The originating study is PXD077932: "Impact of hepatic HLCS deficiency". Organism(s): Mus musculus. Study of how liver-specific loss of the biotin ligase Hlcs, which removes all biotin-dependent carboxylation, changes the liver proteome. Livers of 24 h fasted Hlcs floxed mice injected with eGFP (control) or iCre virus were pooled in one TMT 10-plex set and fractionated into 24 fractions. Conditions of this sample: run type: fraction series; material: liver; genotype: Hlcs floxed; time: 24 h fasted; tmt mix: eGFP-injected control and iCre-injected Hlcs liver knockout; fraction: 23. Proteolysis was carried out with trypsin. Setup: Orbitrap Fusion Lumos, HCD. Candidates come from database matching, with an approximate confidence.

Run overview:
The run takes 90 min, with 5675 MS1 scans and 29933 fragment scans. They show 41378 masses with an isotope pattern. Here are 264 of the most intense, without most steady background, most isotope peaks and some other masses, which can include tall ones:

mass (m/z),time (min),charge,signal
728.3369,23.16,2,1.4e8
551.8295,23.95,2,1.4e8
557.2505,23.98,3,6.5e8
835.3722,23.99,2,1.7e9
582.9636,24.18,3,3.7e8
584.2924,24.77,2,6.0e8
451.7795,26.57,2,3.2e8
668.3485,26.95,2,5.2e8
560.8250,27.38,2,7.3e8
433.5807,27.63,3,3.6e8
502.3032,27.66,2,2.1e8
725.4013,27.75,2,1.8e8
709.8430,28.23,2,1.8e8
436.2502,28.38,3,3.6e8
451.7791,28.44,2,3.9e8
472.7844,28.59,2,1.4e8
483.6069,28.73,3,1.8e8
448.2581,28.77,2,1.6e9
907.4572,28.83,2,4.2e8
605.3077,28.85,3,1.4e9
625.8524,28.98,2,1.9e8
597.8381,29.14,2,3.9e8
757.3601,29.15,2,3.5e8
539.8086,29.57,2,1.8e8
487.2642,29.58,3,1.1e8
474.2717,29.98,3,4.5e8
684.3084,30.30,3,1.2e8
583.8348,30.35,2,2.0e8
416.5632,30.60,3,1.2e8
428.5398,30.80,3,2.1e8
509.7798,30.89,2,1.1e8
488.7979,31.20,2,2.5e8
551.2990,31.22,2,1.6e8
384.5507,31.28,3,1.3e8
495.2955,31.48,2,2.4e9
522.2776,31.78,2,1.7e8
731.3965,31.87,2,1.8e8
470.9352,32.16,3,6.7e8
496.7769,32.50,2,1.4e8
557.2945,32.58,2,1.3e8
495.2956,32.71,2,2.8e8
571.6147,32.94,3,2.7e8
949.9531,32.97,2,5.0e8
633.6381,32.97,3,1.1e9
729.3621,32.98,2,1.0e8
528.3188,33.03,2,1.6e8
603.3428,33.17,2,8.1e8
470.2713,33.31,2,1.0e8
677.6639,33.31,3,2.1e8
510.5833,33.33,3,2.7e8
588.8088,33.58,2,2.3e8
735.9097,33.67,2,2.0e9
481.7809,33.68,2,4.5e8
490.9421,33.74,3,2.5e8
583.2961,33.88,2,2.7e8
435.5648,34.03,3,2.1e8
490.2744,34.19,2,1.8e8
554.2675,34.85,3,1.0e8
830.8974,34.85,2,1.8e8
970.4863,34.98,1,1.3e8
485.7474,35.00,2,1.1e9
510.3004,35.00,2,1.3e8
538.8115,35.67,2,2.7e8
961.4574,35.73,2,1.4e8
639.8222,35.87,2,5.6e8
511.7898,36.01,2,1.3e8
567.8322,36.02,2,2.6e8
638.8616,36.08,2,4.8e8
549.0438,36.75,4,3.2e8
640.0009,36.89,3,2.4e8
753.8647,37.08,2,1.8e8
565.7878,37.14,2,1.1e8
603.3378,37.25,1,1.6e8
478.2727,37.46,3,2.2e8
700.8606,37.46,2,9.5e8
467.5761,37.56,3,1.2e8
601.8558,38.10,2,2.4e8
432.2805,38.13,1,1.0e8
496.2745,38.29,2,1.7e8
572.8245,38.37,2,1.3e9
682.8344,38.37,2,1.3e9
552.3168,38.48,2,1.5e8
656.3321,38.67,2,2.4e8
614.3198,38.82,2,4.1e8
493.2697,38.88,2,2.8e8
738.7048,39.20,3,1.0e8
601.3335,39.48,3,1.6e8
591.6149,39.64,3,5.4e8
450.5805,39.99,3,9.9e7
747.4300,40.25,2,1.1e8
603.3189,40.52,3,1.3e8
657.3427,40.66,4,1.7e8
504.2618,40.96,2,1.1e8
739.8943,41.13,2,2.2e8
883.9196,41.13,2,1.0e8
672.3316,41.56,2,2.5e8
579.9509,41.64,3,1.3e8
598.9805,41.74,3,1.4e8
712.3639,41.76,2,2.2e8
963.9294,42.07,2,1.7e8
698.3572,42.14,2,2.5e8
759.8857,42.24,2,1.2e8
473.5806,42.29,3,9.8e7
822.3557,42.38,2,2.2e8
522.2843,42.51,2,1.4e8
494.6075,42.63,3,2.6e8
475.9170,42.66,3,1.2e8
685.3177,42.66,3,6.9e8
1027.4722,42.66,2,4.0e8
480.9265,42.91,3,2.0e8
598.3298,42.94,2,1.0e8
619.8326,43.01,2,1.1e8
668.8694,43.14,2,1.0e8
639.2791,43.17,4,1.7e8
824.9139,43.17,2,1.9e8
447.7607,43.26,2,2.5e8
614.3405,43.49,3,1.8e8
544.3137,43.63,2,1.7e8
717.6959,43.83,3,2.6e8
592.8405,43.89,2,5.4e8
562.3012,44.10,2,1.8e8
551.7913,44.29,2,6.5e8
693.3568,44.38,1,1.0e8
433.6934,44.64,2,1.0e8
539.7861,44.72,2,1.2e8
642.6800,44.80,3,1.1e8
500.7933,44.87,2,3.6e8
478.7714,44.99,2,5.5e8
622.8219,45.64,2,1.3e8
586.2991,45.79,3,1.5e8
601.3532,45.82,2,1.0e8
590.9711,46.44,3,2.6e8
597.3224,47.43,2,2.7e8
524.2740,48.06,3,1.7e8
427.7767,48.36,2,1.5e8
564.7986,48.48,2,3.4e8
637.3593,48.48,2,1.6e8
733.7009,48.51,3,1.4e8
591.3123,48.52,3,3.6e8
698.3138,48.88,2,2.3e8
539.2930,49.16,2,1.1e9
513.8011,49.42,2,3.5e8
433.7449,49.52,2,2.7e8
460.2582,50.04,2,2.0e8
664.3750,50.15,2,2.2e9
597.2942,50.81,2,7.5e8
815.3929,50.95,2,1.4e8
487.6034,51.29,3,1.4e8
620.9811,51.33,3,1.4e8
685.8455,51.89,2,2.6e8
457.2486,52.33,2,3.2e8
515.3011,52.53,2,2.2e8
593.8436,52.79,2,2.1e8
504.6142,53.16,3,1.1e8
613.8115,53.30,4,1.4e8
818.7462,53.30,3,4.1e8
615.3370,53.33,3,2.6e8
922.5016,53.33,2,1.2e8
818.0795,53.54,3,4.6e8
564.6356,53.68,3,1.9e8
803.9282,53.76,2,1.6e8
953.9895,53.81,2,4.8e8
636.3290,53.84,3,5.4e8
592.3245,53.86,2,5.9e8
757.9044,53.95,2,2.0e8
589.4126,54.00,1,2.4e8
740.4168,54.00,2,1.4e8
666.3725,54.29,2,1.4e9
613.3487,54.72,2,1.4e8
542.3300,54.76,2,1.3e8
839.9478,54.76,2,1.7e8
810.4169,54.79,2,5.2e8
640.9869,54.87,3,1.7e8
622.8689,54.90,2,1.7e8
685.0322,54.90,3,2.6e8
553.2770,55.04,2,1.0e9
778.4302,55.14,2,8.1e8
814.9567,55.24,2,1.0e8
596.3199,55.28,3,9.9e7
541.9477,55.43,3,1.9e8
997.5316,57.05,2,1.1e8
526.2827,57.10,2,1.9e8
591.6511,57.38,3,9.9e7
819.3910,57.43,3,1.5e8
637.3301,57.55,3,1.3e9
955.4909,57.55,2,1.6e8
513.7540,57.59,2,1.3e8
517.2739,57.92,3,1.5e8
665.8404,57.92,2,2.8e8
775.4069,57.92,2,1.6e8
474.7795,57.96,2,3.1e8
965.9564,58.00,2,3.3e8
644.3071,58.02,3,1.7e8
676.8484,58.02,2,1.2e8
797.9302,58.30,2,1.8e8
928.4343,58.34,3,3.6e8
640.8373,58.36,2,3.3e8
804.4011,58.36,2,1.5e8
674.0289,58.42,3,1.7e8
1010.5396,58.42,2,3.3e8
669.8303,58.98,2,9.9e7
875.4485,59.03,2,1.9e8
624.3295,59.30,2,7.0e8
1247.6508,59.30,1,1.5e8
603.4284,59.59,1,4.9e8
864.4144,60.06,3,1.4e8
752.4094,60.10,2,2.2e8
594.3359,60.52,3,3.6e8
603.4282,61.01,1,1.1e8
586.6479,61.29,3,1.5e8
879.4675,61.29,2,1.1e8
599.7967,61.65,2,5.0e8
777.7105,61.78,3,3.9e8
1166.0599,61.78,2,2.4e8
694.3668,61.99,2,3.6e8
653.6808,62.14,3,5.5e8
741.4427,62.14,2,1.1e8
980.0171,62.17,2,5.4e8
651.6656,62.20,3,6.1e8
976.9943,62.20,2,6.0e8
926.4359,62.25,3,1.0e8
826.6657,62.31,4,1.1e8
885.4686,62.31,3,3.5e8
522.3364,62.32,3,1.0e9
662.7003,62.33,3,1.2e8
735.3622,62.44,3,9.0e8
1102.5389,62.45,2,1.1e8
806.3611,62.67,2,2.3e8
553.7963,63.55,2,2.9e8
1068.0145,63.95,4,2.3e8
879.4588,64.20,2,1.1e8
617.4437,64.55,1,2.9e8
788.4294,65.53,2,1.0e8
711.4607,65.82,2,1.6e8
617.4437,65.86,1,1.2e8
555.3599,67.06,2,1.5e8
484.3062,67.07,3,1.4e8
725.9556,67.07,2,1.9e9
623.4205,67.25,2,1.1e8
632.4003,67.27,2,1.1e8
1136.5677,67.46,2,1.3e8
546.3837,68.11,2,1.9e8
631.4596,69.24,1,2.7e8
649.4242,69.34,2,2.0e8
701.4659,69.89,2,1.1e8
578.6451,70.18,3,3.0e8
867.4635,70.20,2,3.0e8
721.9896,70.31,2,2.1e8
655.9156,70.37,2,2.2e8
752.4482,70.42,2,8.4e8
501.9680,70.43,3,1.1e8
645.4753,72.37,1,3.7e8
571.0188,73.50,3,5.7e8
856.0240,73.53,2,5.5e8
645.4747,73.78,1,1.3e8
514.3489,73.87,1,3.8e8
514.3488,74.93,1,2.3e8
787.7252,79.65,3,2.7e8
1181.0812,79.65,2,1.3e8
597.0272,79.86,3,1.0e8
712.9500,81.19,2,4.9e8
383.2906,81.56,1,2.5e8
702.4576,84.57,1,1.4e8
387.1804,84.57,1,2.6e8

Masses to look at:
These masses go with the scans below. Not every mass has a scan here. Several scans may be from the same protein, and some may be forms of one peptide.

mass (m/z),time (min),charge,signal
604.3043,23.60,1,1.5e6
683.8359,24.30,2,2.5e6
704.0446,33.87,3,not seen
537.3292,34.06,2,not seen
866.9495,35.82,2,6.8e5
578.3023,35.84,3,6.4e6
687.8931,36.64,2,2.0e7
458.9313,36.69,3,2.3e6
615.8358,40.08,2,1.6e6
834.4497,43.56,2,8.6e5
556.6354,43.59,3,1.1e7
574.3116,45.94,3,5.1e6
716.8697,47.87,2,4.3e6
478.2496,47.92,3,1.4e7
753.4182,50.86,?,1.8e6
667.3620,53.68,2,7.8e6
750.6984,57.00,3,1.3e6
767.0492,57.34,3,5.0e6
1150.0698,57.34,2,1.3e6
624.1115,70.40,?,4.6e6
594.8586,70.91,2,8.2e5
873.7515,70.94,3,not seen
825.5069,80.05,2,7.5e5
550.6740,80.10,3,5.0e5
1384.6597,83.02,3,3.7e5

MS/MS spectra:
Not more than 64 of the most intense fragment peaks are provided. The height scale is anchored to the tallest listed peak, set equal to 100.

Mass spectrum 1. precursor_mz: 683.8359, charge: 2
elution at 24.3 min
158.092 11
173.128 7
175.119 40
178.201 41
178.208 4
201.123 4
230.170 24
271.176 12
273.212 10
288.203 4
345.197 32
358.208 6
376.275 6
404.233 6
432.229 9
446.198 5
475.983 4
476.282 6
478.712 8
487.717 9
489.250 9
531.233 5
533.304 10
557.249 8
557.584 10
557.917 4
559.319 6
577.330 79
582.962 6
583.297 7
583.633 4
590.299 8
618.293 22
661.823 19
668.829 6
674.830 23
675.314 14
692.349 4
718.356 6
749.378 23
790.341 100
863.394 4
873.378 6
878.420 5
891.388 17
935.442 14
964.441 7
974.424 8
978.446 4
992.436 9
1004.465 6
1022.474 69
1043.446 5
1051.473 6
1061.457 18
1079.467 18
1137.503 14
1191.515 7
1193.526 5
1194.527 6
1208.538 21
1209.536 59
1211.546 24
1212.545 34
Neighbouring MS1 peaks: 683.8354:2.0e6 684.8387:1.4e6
Assigned peaks: 158.092: y1-NH3 | 173.128: internal SL-CO | 175.119: y1 | 201.123: internal SL | 230.170: tag ion | 271.176: y2-NH3 | 288.203: y2 | 345.197: b1 | 358.208: y3-NH3 | 404.233: a2 | 432.229: b2 | 476.282: y4 | 489.250: b3 | 559.319: y5-H2O | 577.330: y5 | 590.299: a4 | 618.293: b4 | 674.830: precursor-H2O 2+ | 675.314: b5 | 749.378: y7 | 790.341: b6 | 863.394: a7 | 873.378: b7-H2O | 878.420: y8 | 891.388: b7 | 935.442: y9 | 964.441: a8 | 974.424: b8-H2O | 992.436: b8 | 1004.465: y10-H2O | 1022.474: y10 | 1051.473: a9 | 1061.457: b9-H2O | 1079.467: b9
Candidates, best first:
1. (+229.16)-DSGEGDTTSLR | 99%
From: Ankyrin-1 (Ank1, Q02357)

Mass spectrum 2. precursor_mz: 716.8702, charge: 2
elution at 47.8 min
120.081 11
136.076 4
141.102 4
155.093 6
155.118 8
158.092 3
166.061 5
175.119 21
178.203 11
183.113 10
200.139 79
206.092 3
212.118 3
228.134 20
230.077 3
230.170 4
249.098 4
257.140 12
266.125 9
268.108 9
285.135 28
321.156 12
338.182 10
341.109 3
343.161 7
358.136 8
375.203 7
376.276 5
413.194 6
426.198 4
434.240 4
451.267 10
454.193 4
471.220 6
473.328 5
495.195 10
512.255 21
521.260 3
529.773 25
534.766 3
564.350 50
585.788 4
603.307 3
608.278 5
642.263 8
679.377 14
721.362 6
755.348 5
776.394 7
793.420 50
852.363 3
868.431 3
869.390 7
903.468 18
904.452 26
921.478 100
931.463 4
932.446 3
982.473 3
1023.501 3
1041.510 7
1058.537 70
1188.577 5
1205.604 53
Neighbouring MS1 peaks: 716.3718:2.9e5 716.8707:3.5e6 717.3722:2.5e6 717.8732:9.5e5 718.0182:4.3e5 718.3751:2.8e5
Assigned peaks: 120.081: Imm-F | 136.076: Imm-Y | 158.092: y1-NH3 | 175.119: y1 | 200.139: a2 | 228.134: b2 | 230.077: internal ND | 257.140: internal FH-CO | 266.125: internal HQ | 285.135: internal FH | 321.156: y2-NH3 | 338.182: y2 | 343.161: internal NDI | 358.136: internal QND | 375.203: b3 | 413.194: internal FHQ | 434.240: y3-NH3 | 451.267: y3 | 471.220: internal QNDI | 495.195: internal HQND | 521.260: y8-NH3 2+ | 529.773: y8 2+ | 564.350: y4 | 603.307: y9 2+ | 679.377: y5 | 776.394: y6-NH3 | 793.420: y6 | 852.363: b7-NH3 | 869.390: b7 | 903.468: y7-H2O | 904.452: y7-NH3 | 921.478: y7 | 982.473: b8 | 1041.510: y8-NH3 | 1058.537: y8 | 1188.577: y9-NH3 | 1205.604: y9
Candidates, best first:
1. NIFHQNDIIYR | 99%
From: Cytochrome P450 4A12B (Cyp4a12b, A2A974) (or a close relative)

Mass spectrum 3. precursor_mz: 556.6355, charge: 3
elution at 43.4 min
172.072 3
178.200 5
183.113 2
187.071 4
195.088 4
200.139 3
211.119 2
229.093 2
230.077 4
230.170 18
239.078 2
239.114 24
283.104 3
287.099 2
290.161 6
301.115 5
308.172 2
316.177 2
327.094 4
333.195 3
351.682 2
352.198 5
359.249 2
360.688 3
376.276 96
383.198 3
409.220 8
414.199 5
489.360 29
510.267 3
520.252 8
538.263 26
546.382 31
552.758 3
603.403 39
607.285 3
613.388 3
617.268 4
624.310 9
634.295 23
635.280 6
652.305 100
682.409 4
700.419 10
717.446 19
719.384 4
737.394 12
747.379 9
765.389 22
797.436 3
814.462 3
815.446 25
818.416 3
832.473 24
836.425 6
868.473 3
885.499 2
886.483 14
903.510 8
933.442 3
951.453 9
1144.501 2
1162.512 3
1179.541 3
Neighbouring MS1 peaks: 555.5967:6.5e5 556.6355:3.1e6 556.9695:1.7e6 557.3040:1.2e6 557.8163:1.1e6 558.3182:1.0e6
Assigned peaks: 172.072: internal NG | 187.071: internal GE | 211.119: a2 | 229.093: internal NGG | 230.077: internal DN | 230.170: tag ion | 239.114: b2 | 283.104: internal GEN-H2O | 287.099: internal DNG | 301.115: internal GEN | 352.198: b3 | 359.249: y1-NH3 | 376.276: y1 | 383.198: b7 2+ | 409.220: b4 | 414.199: internal LGEN | 489.360: y2 | 510.267: a5 | 520.252: b5-H2O | 538.263: b5 | 546.382: y3 | 552.758: b11-H2O 2+ | 603.403: y4 | 624.310: a6 | 634.295: b6-H2O | 635.280: b6-NH3 | 652.305: b6 | 700.419: y5-NH3 | 717.446: y5 | 737.394: a7 | 747.379: b7-H2O | 765.389: b7 | 814.462: y6-H2O | 815.446: y6-NH3 | 818.416: b8-H2O | 832.473: y6 | 836.425: b8 | 885.499: y7-H2O | 886.483: y7-NH3 | 903.510: y7 | 933.442: b9-H2O | 951.453: b9 | 1162.512: b12-NH3 | 1179.541: b12
Candidates, best first:
1. HTLGENIADNGGLK(+229.16) | 99%
From: Endothelin-converting enzyme 1 (Ece1, Q4PZA2)

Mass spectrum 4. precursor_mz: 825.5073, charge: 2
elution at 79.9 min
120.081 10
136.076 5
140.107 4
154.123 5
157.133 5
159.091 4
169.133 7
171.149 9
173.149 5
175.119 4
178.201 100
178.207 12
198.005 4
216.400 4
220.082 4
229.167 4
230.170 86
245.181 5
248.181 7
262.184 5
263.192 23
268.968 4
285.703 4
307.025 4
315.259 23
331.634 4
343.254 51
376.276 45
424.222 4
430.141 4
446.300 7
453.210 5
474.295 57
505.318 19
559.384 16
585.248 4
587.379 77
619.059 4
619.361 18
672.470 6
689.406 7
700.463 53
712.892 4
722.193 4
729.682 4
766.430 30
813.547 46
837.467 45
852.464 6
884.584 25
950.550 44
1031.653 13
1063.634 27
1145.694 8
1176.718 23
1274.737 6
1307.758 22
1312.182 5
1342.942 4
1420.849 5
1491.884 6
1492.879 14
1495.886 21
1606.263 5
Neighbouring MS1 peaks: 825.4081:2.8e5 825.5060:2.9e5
Assigned peaks: 120.081: Imm-F | 230.170: tag ion | 315.259: a1 | 343.254: b1 | 376.276: y1 | 446.300: a2 | 474.295: b2 | 505.318: y2 | 559.384: a3 | 587.379: b3 | 619.361: y3 | 672.470: a4 | 700.463: b4 | 766.430: y4 | 813.547: b5 | 837.467: y5 | 884.584: b6 | 950.550: y6 | 1031.653: b7 | 1063.634: y7 | 1145.694: b8 | 1176.718: y8 | 1274.737: b9 | 1307.758: y9
Candidates, best first:
1. (+229.16)-LMLILAFNEK(+229.16) | 99%
From: Bax inhibitor 1 (Tmbim6, Q9D2C7)

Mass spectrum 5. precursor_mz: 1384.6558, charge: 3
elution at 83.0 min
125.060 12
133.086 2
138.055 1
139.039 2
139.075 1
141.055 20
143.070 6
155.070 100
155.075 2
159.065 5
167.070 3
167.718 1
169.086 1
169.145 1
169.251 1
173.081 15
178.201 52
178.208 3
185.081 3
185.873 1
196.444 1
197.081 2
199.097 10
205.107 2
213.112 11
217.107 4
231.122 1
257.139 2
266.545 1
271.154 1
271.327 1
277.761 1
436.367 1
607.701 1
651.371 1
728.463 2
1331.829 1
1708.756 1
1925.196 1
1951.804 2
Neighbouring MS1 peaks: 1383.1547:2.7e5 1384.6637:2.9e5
Assigned peaks: -
Candidates, best first: unassigned

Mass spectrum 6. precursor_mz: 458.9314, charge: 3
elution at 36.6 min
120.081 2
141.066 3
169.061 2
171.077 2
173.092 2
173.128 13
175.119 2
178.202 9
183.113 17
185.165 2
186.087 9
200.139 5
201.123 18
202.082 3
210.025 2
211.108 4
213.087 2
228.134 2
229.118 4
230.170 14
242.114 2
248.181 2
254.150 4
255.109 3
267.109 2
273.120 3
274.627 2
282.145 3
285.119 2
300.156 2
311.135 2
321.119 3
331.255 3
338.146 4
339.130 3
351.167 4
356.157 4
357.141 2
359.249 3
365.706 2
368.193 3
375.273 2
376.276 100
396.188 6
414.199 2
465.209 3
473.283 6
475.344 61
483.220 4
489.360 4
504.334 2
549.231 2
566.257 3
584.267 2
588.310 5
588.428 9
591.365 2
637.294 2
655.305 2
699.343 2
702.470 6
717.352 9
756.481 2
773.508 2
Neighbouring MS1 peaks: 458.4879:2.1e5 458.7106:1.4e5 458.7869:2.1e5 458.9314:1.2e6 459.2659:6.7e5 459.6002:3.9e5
Assigned peaks: 173.092: internal TA | 186.087: internal AN | 200.139: internal NL-CO | 201.123: a2 | 202.082: internal NS | 211.108: b2-H2O | 228.134: internal NL | 229.118: b2 | 230.170: tag ion | 255.109: internal ANS-H2O | 273.120: internal ANS | 282.145: b3-H2O | 300.156: b3 | 359.249: y1-NH3 | 376.276: y1 | 396.188: b4-H2O | 414.199: b4 | 475.344: y2 | 483.220: b5-H2O | 584.267: b6-H2O | 588.428: y3 | 655.305: b7-H2O | 702.470: y4 | 756.481: y5-NH3 | 773.508: y5
Candidates, best first:
1. EVANSTANLVK(+229.16) | 99%
From: Talin-1 (Tln1, P26039) (or a close relative)

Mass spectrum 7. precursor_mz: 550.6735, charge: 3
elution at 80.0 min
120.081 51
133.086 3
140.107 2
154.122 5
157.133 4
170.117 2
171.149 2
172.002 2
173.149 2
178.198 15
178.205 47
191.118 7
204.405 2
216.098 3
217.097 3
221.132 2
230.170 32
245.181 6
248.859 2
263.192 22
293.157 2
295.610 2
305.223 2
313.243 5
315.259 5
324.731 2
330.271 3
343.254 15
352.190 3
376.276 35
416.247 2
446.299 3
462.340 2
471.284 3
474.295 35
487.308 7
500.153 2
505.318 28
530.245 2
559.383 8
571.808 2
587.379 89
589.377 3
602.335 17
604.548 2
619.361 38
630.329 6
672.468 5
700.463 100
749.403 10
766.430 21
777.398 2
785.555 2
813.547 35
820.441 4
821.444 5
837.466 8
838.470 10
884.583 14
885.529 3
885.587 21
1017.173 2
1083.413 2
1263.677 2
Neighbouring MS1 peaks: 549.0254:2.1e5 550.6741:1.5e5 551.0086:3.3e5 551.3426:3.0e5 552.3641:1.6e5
The same neutral mass as scan 4, at another charge and at about the same time. Shared peaks include that scan's b4, b5, b6, y1, y2, y3, y4 and y5.
Assigned peaks: 120.081: Imm-F | 230.170: tag ion | 315.259: a1 | 343.254: b1 | 376.276: y1 | 446.299: a2 | 474.295: b2 | 487.308: y2-H2O | 505.318: y2 | 559.383: a3 | 587.379: b3 | 602.335: y3-NH3 | 619.361: y3 | 672.468: a4 | 700.463: b4 | 749.403: y4-NH3 | 766.430: y4 | 785.555: a5 | 813.547: b5 | 820.441: y5-NH3 | 837.466: y5 | 884.583: b6
Candidates, best first:
1. (+229.16)-LMLILAFNEK(+229.16) | 99%
From: Bax inhibitor 1 (Tmbim6, Q9D2C7)

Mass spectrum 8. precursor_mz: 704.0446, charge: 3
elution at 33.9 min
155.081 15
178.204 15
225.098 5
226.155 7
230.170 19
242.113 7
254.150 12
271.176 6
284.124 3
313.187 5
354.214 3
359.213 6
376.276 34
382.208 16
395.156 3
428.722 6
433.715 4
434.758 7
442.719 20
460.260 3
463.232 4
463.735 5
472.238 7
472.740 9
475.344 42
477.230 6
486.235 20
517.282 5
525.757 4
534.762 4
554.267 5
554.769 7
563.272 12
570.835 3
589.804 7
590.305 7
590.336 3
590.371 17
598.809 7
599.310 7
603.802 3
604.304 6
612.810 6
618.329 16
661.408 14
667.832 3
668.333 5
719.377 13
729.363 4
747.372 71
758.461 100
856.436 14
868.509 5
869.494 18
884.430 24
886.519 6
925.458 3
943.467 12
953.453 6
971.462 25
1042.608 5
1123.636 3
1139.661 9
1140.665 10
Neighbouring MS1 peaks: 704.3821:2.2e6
Assigned peaks: 155.081: internal PG | 225.098: internal HS | 230.170: tag ion | 242.113: internal SPG | 254.150: internal PGV | 284.124: internal PAD | 359.213: b1 | 376.276: y1 | 382.208: internal PGVQ | 433.715: b6-H2O 2+ | 434.758: y6-H2O 2+ | 442.719: b6 2+ | 460.260: b2 | 475.344: y2 | 477.230: b7-H2O 2+ | 486.235: b7 2+ | 517.282: b3 | 525.757: b8-H2O 2+ | 534.762: b8 2+ | 554.267: b9-H2O 2+ | 554.769: b9-H2O 2+ iso1 | 563.272: b9 2+ | 590.336: a4 | 590.371: y3 | 603.802: b10-H2O 2+ | 612.810: b10 2+ | 618.329: b4 | 661.408: y4 | 667.832: b11-H2O 2+ | 719.377: a5 | 729.363: b5-H2O | 747.372: b5 | 758.461: y5 | 856.436: a6 | 868.509: y6-H2O | 869.494: y6-NH3 | 884.430: b6 | 886.519: y6 | 943.467: a7 | 953.453: b7-H2O | 971.462: b7 | 1042.608: y8 | 1139.661: y9 | 1140.665: y9 iso1
Candidates, best first:
1. (+229.16)-ETGTEHSPGVQPADVK(+229.16) | 99%
From: Mth938 domain-containing protein (Aamdc, Q8R0P4)

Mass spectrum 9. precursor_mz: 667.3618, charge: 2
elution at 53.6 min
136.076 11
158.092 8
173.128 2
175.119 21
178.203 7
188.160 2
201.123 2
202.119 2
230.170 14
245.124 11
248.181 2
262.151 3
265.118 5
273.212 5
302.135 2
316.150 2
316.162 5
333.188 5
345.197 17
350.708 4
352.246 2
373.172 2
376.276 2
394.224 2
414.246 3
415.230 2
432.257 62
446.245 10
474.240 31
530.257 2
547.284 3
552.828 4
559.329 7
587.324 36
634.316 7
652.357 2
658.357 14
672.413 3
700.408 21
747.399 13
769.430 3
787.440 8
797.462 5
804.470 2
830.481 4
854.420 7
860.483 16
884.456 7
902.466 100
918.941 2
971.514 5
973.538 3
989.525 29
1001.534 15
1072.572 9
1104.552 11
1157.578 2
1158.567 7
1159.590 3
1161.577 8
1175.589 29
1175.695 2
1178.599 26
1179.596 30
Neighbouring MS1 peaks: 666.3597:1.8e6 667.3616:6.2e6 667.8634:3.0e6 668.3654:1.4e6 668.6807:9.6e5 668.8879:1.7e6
Assigned peaks: 158.092: y1-NH3 | 173.128: internal LS-CO | 175.119: y1 | 201.123: internal LS | 230.170: tag ion | 245.124: y2-NH3 | 262.151: y2 | 302.135: internal SDV | 316.150: internal LSD | 316.162: y3-NH3 | 333.188: y3 | 345.197: b1 | 373.172: internal SDVA | 414.246: y4-H2O | 415.230: y4-NH3 | 432.257: y4 | 446.245: a2 | 474.240: b2 | 530.257: y5-NH3 | 547.284: y5 | 559.329: a3 | 587.324: b3 | 634.316: y6 | 658.357: precursor-H2O 2+ | 672.413: a4 | 700.408: b4 | 747.399: y7 | 769.430: b5-H2O | 787.440: b5 | 860.483: y8 | 884.456: b6-H2O | 902.466: b6 | 971.514: y9-H2O | 973.538: a7 | 989.525: y9 | 1001.534: b7 | 1072.572: b8
Candidates, best first:
1. (+229.16)-DEILSDVASR | 99%
From: Cysteine protease ATG4B (Atg4b, Q8BGE6)

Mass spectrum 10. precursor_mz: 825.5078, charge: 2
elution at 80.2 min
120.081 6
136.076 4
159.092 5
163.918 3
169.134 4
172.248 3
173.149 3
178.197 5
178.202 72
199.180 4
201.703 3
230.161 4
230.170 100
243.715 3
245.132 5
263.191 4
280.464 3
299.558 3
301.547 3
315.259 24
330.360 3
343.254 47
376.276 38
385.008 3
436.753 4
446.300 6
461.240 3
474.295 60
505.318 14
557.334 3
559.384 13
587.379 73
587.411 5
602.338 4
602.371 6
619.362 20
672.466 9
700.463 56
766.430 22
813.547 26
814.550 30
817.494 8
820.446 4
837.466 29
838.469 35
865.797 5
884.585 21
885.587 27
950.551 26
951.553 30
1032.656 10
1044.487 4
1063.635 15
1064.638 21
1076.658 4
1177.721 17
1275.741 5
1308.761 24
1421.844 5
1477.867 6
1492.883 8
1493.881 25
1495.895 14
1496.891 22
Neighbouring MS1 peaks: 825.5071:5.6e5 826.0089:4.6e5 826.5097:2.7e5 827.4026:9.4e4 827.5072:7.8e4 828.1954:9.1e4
The same precursor as scan 4 and at about the same time. The peaks in common include that scan's b6, y1, y2, y3, y4, y5, y6 and y7.
Assigned peaks: 120.081: Imm-F | 230.170: tag ion | 245.132: internal ML | 315.259: a1 | 343.254: b1 | 376.276: y1 | 446.300: a2 | 474.295: b2 | 505.318: y2 | 559.384: a3 | 587.379: b3 | 602.338: y3-NH3 | 619.362: y3 | 672.466: a4 | 700.463: b4 | 766.430: y4 | 813.547: b5 | 820.446: y5-NH3 | 837.466: y5 | 884.585: b6 | 950.551: y6 | 951.553: y6 iso1 | 1063.635: y7
Candidates, best first:
1. (+229.16)-LMLILAFNEK(+229.16) | 99%
From: Bax inhibitor 1 (Tmbim6, Q9D2C7)

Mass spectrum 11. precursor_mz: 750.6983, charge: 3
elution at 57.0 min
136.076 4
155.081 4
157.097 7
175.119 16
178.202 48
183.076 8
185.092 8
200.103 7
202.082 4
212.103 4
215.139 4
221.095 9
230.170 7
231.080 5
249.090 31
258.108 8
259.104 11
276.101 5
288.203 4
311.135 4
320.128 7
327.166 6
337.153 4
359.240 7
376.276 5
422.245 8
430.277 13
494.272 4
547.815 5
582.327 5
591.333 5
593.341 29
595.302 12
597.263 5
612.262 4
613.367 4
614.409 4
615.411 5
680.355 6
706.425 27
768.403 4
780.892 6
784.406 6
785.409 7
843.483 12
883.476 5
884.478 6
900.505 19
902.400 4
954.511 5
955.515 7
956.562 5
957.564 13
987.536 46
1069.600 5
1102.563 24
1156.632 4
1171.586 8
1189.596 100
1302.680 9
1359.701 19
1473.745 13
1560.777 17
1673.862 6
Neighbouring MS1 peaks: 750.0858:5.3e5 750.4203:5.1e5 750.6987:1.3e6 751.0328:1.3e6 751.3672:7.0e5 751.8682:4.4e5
Assigned peaks: 136.076: Imm-Y | 175.119: y1 | 185.092: b2-CH4SO | 200.103: internal AQ | 202.082: internal SN | 221.095: a2 | 231.080: b2-H2O | 249.090: b2 | 258.108: internal QE | 259.104: internal SNG | 288.203: y2 | 320.128: b3 | 359.240: y3 | 422.245: y7 2+ | 430.277: y4 | 494.272: y9 2+ | 593.341: y5 | 595.302: y11 2+ | 680.355: y13 2+ | 706.425: y6 | 780.892: y15 2+ | 843.483: y7 | 883.476: y8-NH3 | 900.505: y8 | 902.400: b17-NH3 2+ | 987.536: y9 | 1102.563: y10 | 1171.586: y11-H2O | 1189.596: y11 | 1302.680: y12 | 1359.701: y13 | 1473.745: y14 | 1560.777: y15 | 1673.862: y16
Candidates, best first:
1. M(+15.99)TAQELSNGISDSGHLYAALR | 99%
From: Presequence protease, mitochondrial (Pitrm1, Q8K411)

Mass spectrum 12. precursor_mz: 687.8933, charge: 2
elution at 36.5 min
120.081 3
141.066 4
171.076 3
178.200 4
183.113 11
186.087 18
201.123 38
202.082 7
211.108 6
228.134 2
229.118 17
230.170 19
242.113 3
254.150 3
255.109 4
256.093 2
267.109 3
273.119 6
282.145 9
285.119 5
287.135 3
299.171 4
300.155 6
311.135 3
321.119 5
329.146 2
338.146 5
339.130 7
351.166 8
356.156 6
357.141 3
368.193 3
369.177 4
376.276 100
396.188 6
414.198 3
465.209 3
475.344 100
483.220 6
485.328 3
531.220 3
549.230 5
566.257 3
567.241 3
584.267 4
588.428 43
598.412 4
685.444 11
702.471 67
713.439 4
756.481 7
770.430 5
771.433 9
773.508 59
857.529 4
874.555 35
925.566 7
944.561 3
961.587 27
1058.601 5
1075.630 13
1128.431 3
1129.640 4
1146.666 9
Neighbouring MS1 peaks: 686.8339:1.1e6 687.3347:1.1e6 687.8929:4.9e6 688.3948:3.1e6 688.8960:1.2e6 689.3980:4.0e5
Same neutral mass as scan 6, in a different charge state and at about the same time. The peaks in common include that scan's b2, b3, b4, y1, y2, y3, y4 and y5.
Assigned peaks: 186.087: internal AN | 201.123: a2 | 202.082: internal NS | 211.108: b2-H2O | 228.134: internal NL | 229.118: b2 | 230.170: tag ion | 255.109: internal ANS-H2O | 273.119: internal ANS | 282.145: b3-H2O | 287.135: internal TAN | 299.171: internal ANL | 300.155: b3 | 376.276: y1 | 396.188: b4-H2O | 414.198: b4 | 475.344: y2 | 483.220: b5-H2O | 584.267: b6-H2O | 588.428: y3 | 685.444: y4-NH3 | 702.471: y4 | 756.481: y5-NH3 | 773.508: y5 | 857.529: y6-NH3 | 874.555: y6 | 944.561: y7-NH3 | 961.587: y7 | 1058.601: y8-NH3 | 1075.630: y8 | 1129.640: y9-NH3 | 1146.666: y9
Candidates, best first:
1. EVANSTANLVK(+229.16) | 99%
From: Talin-1 (Tln1, P26039) (or a close relative)

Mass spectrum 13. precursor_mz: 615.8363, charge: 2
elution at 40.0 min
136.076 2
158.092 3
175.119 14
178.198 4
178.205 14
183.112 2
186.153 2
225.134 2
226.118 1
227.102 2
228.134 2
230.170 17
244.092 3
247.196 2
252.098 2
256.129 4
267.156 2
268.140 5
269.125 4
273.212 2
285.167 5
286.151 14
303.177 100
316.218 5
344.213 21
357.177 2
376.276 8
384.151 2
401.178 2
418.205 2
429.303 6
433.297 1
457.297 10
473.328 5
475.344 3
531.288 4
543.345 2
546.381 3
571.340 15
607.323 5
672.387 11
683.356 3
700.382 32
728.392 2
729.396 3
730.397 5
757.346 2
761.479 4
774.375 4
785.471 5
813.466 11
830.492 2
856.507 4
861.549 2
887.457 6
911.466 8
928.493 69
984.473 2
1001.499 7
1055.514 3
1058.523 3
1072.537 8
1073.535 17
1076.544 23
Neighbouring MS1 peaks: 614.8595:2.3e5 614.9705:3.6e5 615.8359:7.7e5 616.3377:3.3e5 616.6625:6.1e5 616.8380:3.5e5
Assigned peaks: 158.092: y1-NH3 | 175.119: y1 | 228.134: internal LN | 230.170: tag ion | 244.092: internal NE | 285.167: y2-H2O | 286.151: y2-NH3 | 303.177: y2 | 316.218: a1 | 344.213: b1 | 357.177: internal LNE | 401.178: y3-NH3 | 418.205: y3 | 429.303: a2 | 457.297: b2 | 531.288: y4 | 543.345: a3 | 571.340: b3 | 607.323: precursor-NH3 2+ | 672.387: a4 | 683.356: b4-NH3 | 700.382: b4 | 757.346: y6-NH3 | 774.375: y6 | 785.471: a5 | 813.466: b5 | 887.457: y7 | 911.466: b6-NH3 | 928.493: b6
Candidates, best first:
1. (+229.16)-NLNELDQR | 99%
From: Cis-retinol/3alpha hydroxysterol short-chain dehydrogenase-like protein (Rdh16f2, Q8K3M1)

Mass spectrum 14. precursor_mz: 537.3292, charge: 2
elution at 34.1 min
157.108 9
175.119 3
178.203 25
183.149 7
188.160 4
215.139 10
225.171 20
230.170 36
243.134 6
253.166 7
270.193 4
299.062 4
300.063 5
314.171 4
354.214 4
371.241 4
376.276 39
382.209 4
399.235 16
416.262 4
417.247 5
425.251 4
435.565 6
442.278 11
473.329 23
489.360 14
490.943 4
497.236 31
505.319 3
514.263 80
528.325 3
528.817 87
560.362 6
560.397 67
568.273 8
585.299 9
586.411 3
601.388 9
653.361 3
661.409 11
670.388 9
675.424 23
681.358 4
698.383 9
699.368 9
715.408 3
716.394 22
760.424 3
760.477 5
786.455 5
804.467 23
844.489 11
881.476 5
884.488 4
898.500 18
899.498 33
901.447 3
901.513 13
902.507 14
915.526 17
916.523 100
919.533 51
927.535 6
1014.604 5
Assigned peaks: 215.139: internal LE-CO | 230.170: tag ion | 243.134: internal LE | 253.166: b2-NH3 | 270.193: b2 | 371.241: a3 | 376.276: y1 | 382.209: b3-NH3 | 399.235: b3 | 489.360: y2 | 497.236: b4-NH3 | 514.263: b4 | 528.325: precursor-H2O 2+ | 528.817: precursor-NH3 2+ | 560.397: y3 | 568.273: b5-NH3 | 585.299: b5 | 670.388: a6 | 675.424: y4 | 681.358: b6-NH3 | 698.383: b6 | 786.455: y5-H2O | 804.467: y5
Candidates, best first:
1. RLEDALK(+229.16) | 98%
From: Transmembrane protein 214 (Tmem214, Q8BM55)

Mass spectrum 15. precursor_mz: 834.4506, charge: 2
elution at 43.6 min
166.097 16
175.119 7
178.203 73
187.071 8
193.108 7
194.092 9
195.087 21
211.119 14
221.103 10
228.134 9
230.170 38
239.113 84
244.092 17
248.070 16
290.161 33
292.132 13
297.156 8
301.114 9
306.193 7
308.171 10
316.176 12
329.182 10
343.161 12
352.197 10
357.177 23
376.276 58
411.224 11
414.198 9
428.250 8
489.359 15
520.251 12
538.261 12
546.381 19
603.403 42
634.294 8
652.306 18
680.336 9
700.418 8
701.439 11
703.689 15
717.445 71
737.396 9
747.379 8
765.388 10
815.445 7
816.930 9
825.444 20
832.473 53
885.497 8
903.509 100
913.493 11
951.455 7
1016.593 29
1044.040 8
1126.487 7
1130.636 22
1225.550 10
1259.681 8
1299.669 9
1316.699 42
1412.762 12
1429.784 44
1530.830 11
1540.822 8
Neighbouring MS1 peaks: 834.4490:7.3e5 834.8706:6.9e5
Same neutral mass as scan 3, in a different charge state and at about the same time. Recurring here: that scan's b9, y1, y2, y3, y4, y5, y6 and y7.
Assigned peaks: 187.071: internal GE | 211.119: a2 | 221.103: b2-H2O | 228.134: internal NI | 230.170: tag ion | 239.113: b2 | 244.092: internal EN | 301.114: internal GEN | 352.197: b3 | 357.177: internal ENI | 376.276: y1 | 414.198: internal LGEN | 489.359: y2 | 520.251: b5-H2O | 538.261: b5 | 546.381: y3 | 603.403: y4 | 634.294: b6-H2O | 652.306: b6 | 700.418: y5-NH3 | 717.445: y5 | 737.396: a7 | 747.379: b7-H2O | 765.388: b7 | 815.445: y6-NH3 | 825.444: precursor-H2O 2+ | 832.473: y6 | 885.497: y7-H2O | 903.509: y7 | 951.455: b9 | 1016.593: y8 | 1130.636: y9 | 1259.681: y10 | 1299.669: y11-NH3 | 1316.699: y11 | 1412.762: y12-NH3 | 1429.784: y12 | 1530.830: y13
Candidates, best first:
1. HTLGENIADNGGLK(+229.16) | 99%
From: Endothelin-converting enzyme 1 (Ece1, Q4PZA2)

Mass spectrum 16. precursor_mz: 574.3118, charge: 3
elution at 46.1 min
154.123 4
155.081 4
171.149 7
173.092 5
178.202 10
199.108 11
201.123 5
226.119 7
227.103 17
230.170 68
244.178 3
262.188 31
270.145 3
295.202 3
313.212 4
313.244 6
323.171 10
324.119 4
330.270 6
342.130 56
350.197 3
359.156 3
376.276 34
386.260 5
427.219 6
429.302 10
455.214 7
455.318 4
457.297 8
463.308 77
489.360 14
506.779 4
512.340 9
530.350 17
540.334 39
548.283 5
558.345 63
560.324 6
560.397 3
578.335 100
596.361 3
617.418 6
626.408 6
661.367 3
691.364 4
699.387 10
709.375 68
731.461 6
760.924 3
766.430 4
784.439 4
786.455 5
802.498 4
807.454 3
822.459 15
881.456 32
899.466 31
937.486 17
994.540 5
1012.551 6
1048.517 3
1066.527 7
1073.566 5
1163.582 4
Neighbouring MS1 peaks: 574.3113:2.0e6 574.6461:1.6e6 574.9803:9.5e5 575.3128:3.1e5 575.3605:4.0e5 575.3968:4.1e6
Assigned peaks: 173.092: a2 | 230.170: tag ion | 324.119: internal PDE-H2O | 342.130: internal PDE | 376.276: y1 | 429.302: internal AK(+229.16) | 455.214: internal PDEL | 455.318: internal K(+229.16)P | 463.308: y2 | 506.779: b7 2+ | 530.350: a3 | 540.334: b3-H2O | 558.345: b3 | 560.324: y3-H2O | 578.335: y3 | 691.364: y4-H2O | 699.387: internal K(+229.16)PDE | 709.375: y4 | 760.924: y9 2+ | 822.459: y5 | 881.456: b6-H2O | 899.466: b6 | 994.540: b7-H2O | 1012.551: b7 | 1048.517: y7-H2O | 1066.527: y7 | 1163.582: y8
Candidates, best first:
1. EAK(+229.16)PDELMDSK(+229.16) | 80%
2. EAK(+229.16)PEDLMDSK(+229.16) | 15%
The peaks leave doubt about the order of one residue pair.
From: Vesicle-associated membrane protein-associated protein A (Vapa, Q9WV55), if the peptide is right

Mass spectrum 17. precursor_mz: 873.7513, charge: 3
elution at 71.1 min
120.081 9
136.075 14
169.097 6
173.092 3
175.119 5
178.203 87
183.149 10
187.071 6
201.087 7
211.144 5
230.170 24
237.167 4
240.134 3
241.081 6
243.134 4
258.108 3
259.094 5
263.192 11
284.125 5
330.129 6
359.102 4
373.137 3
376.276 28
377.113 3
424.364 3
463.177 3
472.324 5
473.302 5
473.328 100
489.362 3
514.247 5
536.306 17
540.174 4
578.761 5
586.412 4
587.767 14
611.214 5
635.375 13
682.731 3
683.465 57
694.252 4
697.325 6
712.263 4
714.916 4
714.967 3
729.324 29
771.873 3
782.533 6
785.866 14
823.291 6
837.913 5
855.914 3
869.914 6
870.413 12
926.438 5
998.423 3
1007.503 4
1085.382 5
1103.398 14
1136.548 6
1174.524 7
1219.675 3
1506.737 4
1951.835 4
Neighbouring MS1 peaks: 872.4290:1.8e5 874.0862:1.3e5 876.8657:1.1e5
Assigned peaks: 120.081: Imm-F | 136.075: Imm-Y | 173.092: internal AT | 183.149: internal PL-CO | 201.087: internal EA | 211.144: internal PL | 230.170: tag ion | 237.167: y2 2+ | 241.081: internal EE-H2O | 243.134: internal LE | 259.094: internal EE | 330.129: internal EAE | 359.102: b3-H2O | 376.276: y1 | 377.113: b3 | 473.302: y6 2+ | 473.328: y2 | 540.174: b4 | 586.412: y3 | 611.214: b5 | 683.465: y4 | 694.252: b6-H2O | 712.263: b6 | 782.533: y5 | 823.291: b7-H2O | 1085.382: b9-H2O | 1103.398: b9
Candidates, best first:
1. C(+57.02)DTYATEFDLEAEEYVPLPK(+229.16) | 99%
From: RuvB-like 1 (Ruvbl1, P60122)

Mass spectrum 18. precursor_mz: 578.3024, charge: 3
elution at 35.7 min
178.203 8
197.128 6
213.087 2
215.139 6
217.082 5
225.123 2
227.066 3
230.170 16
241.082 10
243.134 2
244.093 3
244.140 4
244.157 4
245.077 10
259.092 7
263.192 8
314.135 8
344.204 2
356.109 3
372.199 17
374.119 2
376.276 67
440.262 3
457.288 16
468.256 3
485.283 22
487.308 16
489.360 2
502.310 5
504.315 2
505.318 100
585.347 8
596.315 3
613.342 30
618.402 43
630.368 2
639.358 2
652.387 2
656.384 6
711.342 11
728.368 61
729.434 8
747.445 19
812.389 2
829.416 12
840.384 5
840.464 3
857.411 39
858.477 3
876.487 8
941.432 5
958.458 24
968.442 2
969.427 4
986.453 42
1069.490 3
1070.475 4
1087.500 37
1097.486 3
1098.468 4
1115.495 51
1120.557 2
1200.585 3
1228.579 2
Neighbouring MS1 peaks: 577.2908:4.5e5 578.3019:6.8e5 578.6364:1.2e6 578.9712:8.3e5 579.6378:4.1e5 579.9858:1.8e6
Assigned peaks: 215.139: internal EL-CO | 217.082: internal DE-CO | 225.123: internal EL-H2O | 227.066: internal DE-H2O | 230.170: tag ion | 241.082: internal EE-H2O | 243.134: internal EL | 244.093: internal QD | 244.140: b2 | 244.157: y2-H2O 2+ | 245.077: internal DE | 259.092: internal EE | 344.204: a3 | 356.109: internal DEE-H2O | 372.199: b3 | 374.119: internal DEE | 376.276: y1 | 457.288: a4 | 468.256: b4-NH3 | 485.283: b4 | 487.308: y2-H2O | 505.318: y2 | 585.347: a5 | 596.315: b5-NH3 | 613.342: b5 | 618.402: y3 | 711.342: b6-NH3 | 728.368: b6 | 729.434: y4-H2O | 747.445: y4 | 829.416: a7 | 840.384: b7-NH3 | 857.411: b7 | 858.477: y5-H2O | 876.487: y5 | 958.458: a8 | 968.442: b8-H2O | 969.427: b8-NH3 | 986.453: b8 | 1087.500: a9 | 1097.486: b9-H2O | 1098.468: b9-NH3 | 1115.495: b9 | 1120.557: y7 | 1200.585: a10 | 1228.579: b10
Candidates, best first:
1. RSQLQDEEELEK(+229.16) | 99%
From: Cytochrome P450 4A12B (Cyp4a12b, A2A974)

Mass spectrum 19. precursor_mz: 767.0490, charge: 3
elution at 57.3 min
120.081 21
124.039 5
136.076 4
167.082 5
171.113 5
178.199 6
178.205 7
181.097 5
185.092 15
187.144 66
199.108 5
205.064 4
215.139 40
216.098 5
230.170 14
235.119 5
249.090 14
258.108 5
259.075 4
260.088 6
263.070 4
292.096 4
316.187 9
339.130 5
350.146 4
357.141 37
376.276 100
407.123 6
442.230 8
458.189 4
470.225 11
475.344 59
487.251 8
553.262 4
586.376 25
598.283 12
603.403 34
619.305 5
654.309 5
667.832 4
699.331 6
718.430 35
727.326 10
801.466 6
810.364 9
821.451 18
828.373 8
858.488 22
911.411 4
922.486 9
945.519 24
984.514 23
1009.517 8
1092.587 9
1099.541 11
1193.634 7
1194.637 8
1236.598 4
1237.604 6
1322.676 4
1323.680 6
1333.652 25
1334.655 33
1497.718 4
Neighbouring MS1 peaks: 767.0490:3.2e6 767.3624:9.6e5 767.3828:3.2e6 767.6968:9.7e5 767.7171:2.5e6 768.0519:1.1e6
Assigned peaks: 120.081: Imm-F | 167.082: internal PS-H2O | 171.113: internal TP-CO | 181.097: internal TP-H2O | 185.092: internal PS | 187.144: a2 | 199.108: internal TP | 205.064: internal GM(+15.99) | 215.139: b2 | 230.170: tag ion | 258.108: internal QE | 260.088: internal SGD | 263.070: internal M(+15.99)D | 292.096: internal SGM(+15.99) | 316.187: b3 | 357.141: internal PSGD | 376.276: y1 | 407.123: internal SGM(+15.99)D | 470.225: internal PSGDL | 475.344: y2 | 586.376: y3-NH3 | 598.283: internal PSGDLQ | 603.403: y3 | 654.309: b7-H2O | 718.430: y4 | 801.466: y5-CH4SO | 858.488: y6-CH4SO | 922.486: y6 | 945.519: y7-CH4SO | 1009.517: y7 | 1092.587: y8-CH4SO | 1099.541: y18 2+ | 1193.634: y9-CH4SO | 1194.637: y9-CH4SO iso1 | 1322.676: y10-CH4SO | 1323.680: y10-CH4SO iso1 | 1497.718: y11-NH3
Candidates, best first:
1. TLTPSGDLQETFSGM(+15.99)DQVK(+229.16) | 99%
From: Presequence protease, mitochondrial (Pitrm1, Q8K411)

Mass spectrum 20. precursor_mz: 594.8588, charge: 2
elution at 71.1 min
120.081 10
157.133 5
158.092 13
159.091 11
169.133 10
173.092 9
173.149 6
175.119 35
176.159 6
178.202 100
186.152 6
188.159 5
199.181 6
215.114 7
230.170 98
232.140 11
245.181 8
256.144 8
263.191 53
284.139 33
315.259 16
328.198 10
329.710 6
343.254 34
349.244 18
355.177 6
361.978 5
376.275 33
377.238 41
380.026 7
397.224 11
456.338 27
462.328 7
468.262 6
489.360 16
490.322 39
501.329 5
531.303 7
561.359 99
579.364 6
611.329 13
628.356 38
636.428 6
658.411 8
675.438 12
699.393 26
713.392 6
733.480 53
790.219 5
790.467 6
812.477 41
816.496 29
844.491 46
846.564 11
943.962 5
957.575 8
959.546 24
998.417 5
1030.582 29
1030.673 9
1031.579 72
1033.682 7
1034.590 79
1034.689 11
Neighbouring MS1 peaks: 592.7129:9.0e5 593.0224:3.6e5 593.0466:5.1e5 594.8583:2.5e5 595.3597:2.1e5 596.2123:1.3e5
Assigned peaks: 120.081: Imm-F | 158.092: y1-NH3 | 159.091: Imm-W | 175.119: y1 | 215.114: y2-NH3 | 230.170: tag ion | 232.140: y2 | 328.198: y3-NH3 | 349.244: a1 | 355.177: internal APW | 377.238: b1 | 397.224: internal PWI | 462.328: a2 | 468.262: internal LAPW | 490.322: b2 | 531.303: y4 | 561.359: b3 | 611.329: y5-NH3 | 628.356: y5 | 658.411: b4 | 699.393: y6 | 812.477: y7 | 816.496: a5 | 844.491: b5 | 957.575: b6
Candidates, best first:
1. (+229.16)-FLAPWIGR | 99%
From: Cytochrome P450 4A12B (Cyp4a12b, A2A974) (or a close relative)

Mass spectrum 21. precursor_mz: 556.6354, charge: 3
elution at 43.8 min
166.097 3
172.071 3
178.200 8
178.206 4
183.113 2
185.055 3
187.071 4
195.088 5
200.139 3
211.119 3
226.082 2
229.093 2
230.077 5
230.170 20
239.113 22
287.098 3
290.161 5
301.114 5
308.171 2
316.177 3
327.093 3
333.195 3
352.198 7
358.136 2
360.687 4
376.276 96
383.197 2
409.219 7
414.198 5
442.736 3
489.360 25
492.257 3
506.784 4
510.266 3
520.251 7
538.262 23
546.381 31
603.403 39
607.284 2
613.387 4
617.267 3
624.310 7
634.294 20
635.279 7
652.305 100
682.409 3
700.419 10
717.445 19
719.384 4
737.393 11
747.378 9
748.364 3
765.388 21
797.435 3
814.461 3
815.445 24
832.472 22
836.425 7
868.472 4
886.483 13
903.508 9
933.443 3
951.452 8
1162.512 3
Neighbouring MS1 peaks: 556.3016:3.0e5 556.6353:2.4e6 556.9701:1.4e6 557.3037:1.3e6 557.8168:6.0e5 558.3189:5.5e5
The same precursor as scan 3 and at about the same time. Shared peaks include scan 3's b9, y1, y2, y3, y4, y5, y6 and y7.
Assigned peaks: 172.071: internal NG | 187.071: internal GE | 211.119: a2 | 229.093: internal NGG | 230.077: internal DN | 230.170: tag ion | 239.113: b2 | 287.098: internal DNG | 301.114: internal GEN | 352.198: b3 | 358.136: internal ADNG | 376.276: y1 | 383.197: b7 2+ | 409.219: b4 | 414.198: internal LGEN | 489.360: y2 | 510.266: a5 | 520.251: b5-H2O | 538.262: b5 | 546.381: y3 | 603.403: y4 | 624.310: a6 | 634.294: b6-H2O | 635.279: b6-NH3 | 652.305: b6 | 700.419: y5-NH3 | 717.445: y5 | 737.393: a7 | 747.378: b7-H2O | 748.364: b7-NH3 | 765.388: b7 | 814.461: y6-H2O | 815.445: y6-NH3 | 832.472: y6 | 836.425: b8 | 886.483: y7-NH3 | 903.508: y7 | 933.443: b9-H2O | 951.452: b9 | 1162.512: b12-NH3
Candidates, best first:
1. HTLGENIADNGGLK(+229.16) | 99%
From: Endothelin-converting enzyme 1 (Ece1, Q4PZA2)

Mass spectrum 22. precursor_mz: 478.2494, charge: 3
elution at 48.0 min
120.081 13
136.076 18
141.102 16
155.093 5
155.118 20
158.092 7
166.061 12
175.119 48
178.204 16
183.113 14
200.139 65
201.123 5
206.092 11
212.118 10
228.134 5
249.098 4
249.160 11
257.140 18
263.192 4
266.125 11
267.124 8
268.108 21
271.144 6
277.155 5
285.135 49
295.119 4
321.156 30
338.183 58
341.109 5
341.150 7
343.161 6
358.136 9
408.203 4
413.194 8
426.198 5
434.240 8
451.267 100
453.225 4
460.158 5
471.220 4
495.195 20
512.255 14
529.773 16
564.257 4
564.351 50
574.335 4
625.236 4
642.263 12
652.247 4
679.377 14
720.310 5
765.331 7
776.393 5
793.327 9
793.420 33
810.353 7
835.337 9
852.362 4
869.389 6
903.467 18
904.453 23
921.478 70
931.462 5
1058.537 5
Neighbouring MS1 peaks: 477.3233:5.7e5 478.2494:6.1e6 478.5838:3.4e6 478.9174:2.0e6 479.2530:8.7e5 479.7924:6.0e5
The same neutral mass as scan 2, at another charge and at about the same time. The peaks in common include scan 2's y2, y3, y4, y5, y6, y7, y8 and y8 2+.
Assigned peaks: 120.081: Imm-F | 136.076: Imm-Y | 158.092: y1-NH3 | 175.119: y1 | 200.139: a2 | 228.134: b2 | 249.160: internal IY-CO | 257.140: internal FH-CO | 266.125: internal HQ | 277.155: internal IY | 285.135: internal FH | 321.156: y2-NH3 | 338.183: y2 | 343.161: internal NDI | 358.136: internal QND | 413.194: internal FHQ | 434.240: y3-NH3 | 451.267: y3 | 471.220: internal QNDI | 495.195: internal HQND | 529.773: y8 2+ | 564.351: y4 | 679.377: y5 | 776.393: y6-NH3 | 793.420: y6 | 852.362: b7-NH3 | 869.389: b7 | 903.467: y7-H2O | 904.453: y7-NH3 | 921.478: y7 | 1058.537: y8
Candidates, best first:
1. NIFHQNDIIYR | 99%
From: Cytochrome P450 4A12B (Cyp4a12b, A2A974) (or a close relative)

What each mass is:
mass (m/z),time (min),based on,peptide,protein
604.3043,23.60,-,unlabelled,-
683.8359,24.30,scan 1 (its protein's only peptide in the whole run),(+229.16)-DSGEGDTTSLR,Ank1 (rests on one peptide)
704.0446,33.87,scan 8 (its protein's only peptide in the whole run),(+229.16)-ETGTEHSPGVQPADVK(+229.16),Aamdc (rests on one peptide)
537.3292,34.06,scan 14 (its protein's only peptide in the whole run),RLEDALK(+229.16),Tmem214 (rests on one peptide)
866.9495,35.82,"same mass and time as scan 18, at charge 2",RSQLQDEEELEK(+229.16),Cyp4a12b
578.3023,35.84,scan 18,RSQLQDEEELEK(+229.16),Cyp4a12b
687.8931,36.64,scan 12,EVANSTANLVK(+229.16),Tln1 (or a close relative)
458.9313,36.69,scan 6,EVANSTANLVK(+229.16),Tln1 (or a close relative)
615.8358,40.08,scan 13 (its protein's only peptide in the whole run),(+229.16)-NLNELDQR,Rdh16f2 (rests on one peptide)
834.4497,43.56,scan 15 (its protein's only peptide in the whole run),HTLGENIADNGGLK(+229.16),Ece1 (rests on one peptide)
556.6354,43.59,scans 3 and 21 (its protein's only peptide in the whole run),HTLGENIADNGGLK(+229.16),Ece1 (rests on one peptide)
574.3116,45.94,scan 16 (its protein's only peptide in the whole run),EAK(+229.16)PDELMDSK(+229.16) (uncertain),"Vapa, if the peptide is right (rests on one peptide)"
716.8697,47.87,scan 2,NIFHQNDIIYR,Cyp4a12b (or a close relative)
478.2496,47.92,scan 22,NIFHQNDIIYR,Cyp4a12b (or a close relative)
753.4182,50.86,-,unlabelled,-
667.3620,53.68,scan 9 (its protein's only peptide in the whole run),(+229.16)-DEILSDVASR,Atg4b (rests on one peptide)
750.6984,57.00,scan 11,M(+15.99)TAQELSNGISDSGHLYAALR,Pitrm1
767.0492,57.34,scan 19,TLTPSGDLQETFSGM(+15.99)DQVK(+229.16),Pitrm1
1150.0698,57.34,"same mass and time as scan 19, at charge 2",TLTPSGDLQETFSGM(+15.99)DQVK(+229.16),Pitrm1
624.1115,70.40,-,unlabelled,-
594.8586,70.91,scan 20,(+229.16)-FLAPWIGR,Cyp4a12b (or a close relative)
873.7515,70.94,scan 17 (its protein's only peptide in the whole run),C(+57.02)DTYATEFDLEAEEYVPLPK(+229.16),Ruvbl1 (rests on one peptide)
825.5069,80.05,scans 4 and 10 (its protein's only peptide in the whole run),(+229.16)-LMLILAFNEK(+229.16),Tmbim6 (rests on one peptide)
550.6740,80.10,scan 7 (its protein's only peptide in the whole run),(+229.16)-LMLILAFNEK(+229.16),Tmbim6 (rests on one peptide)
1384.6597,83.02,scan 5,unlabelled,-

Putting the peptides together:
- Scans 2, 18, 20 and 22: 3 peptides of Cytochrome P450 4A12B (Cyp4a12b, A2A974). These scans cover residues 120-127, 232-242 and 269-280 of its 508 residues. 2 of the peptides could also come from a close relative.
- Scans 11 and 19: 2 peptides of Presequence protease, mitochondrial (Pitrm1, Q8K411). These scans cover residues 705-725 and 729-747 of its 1036 residues.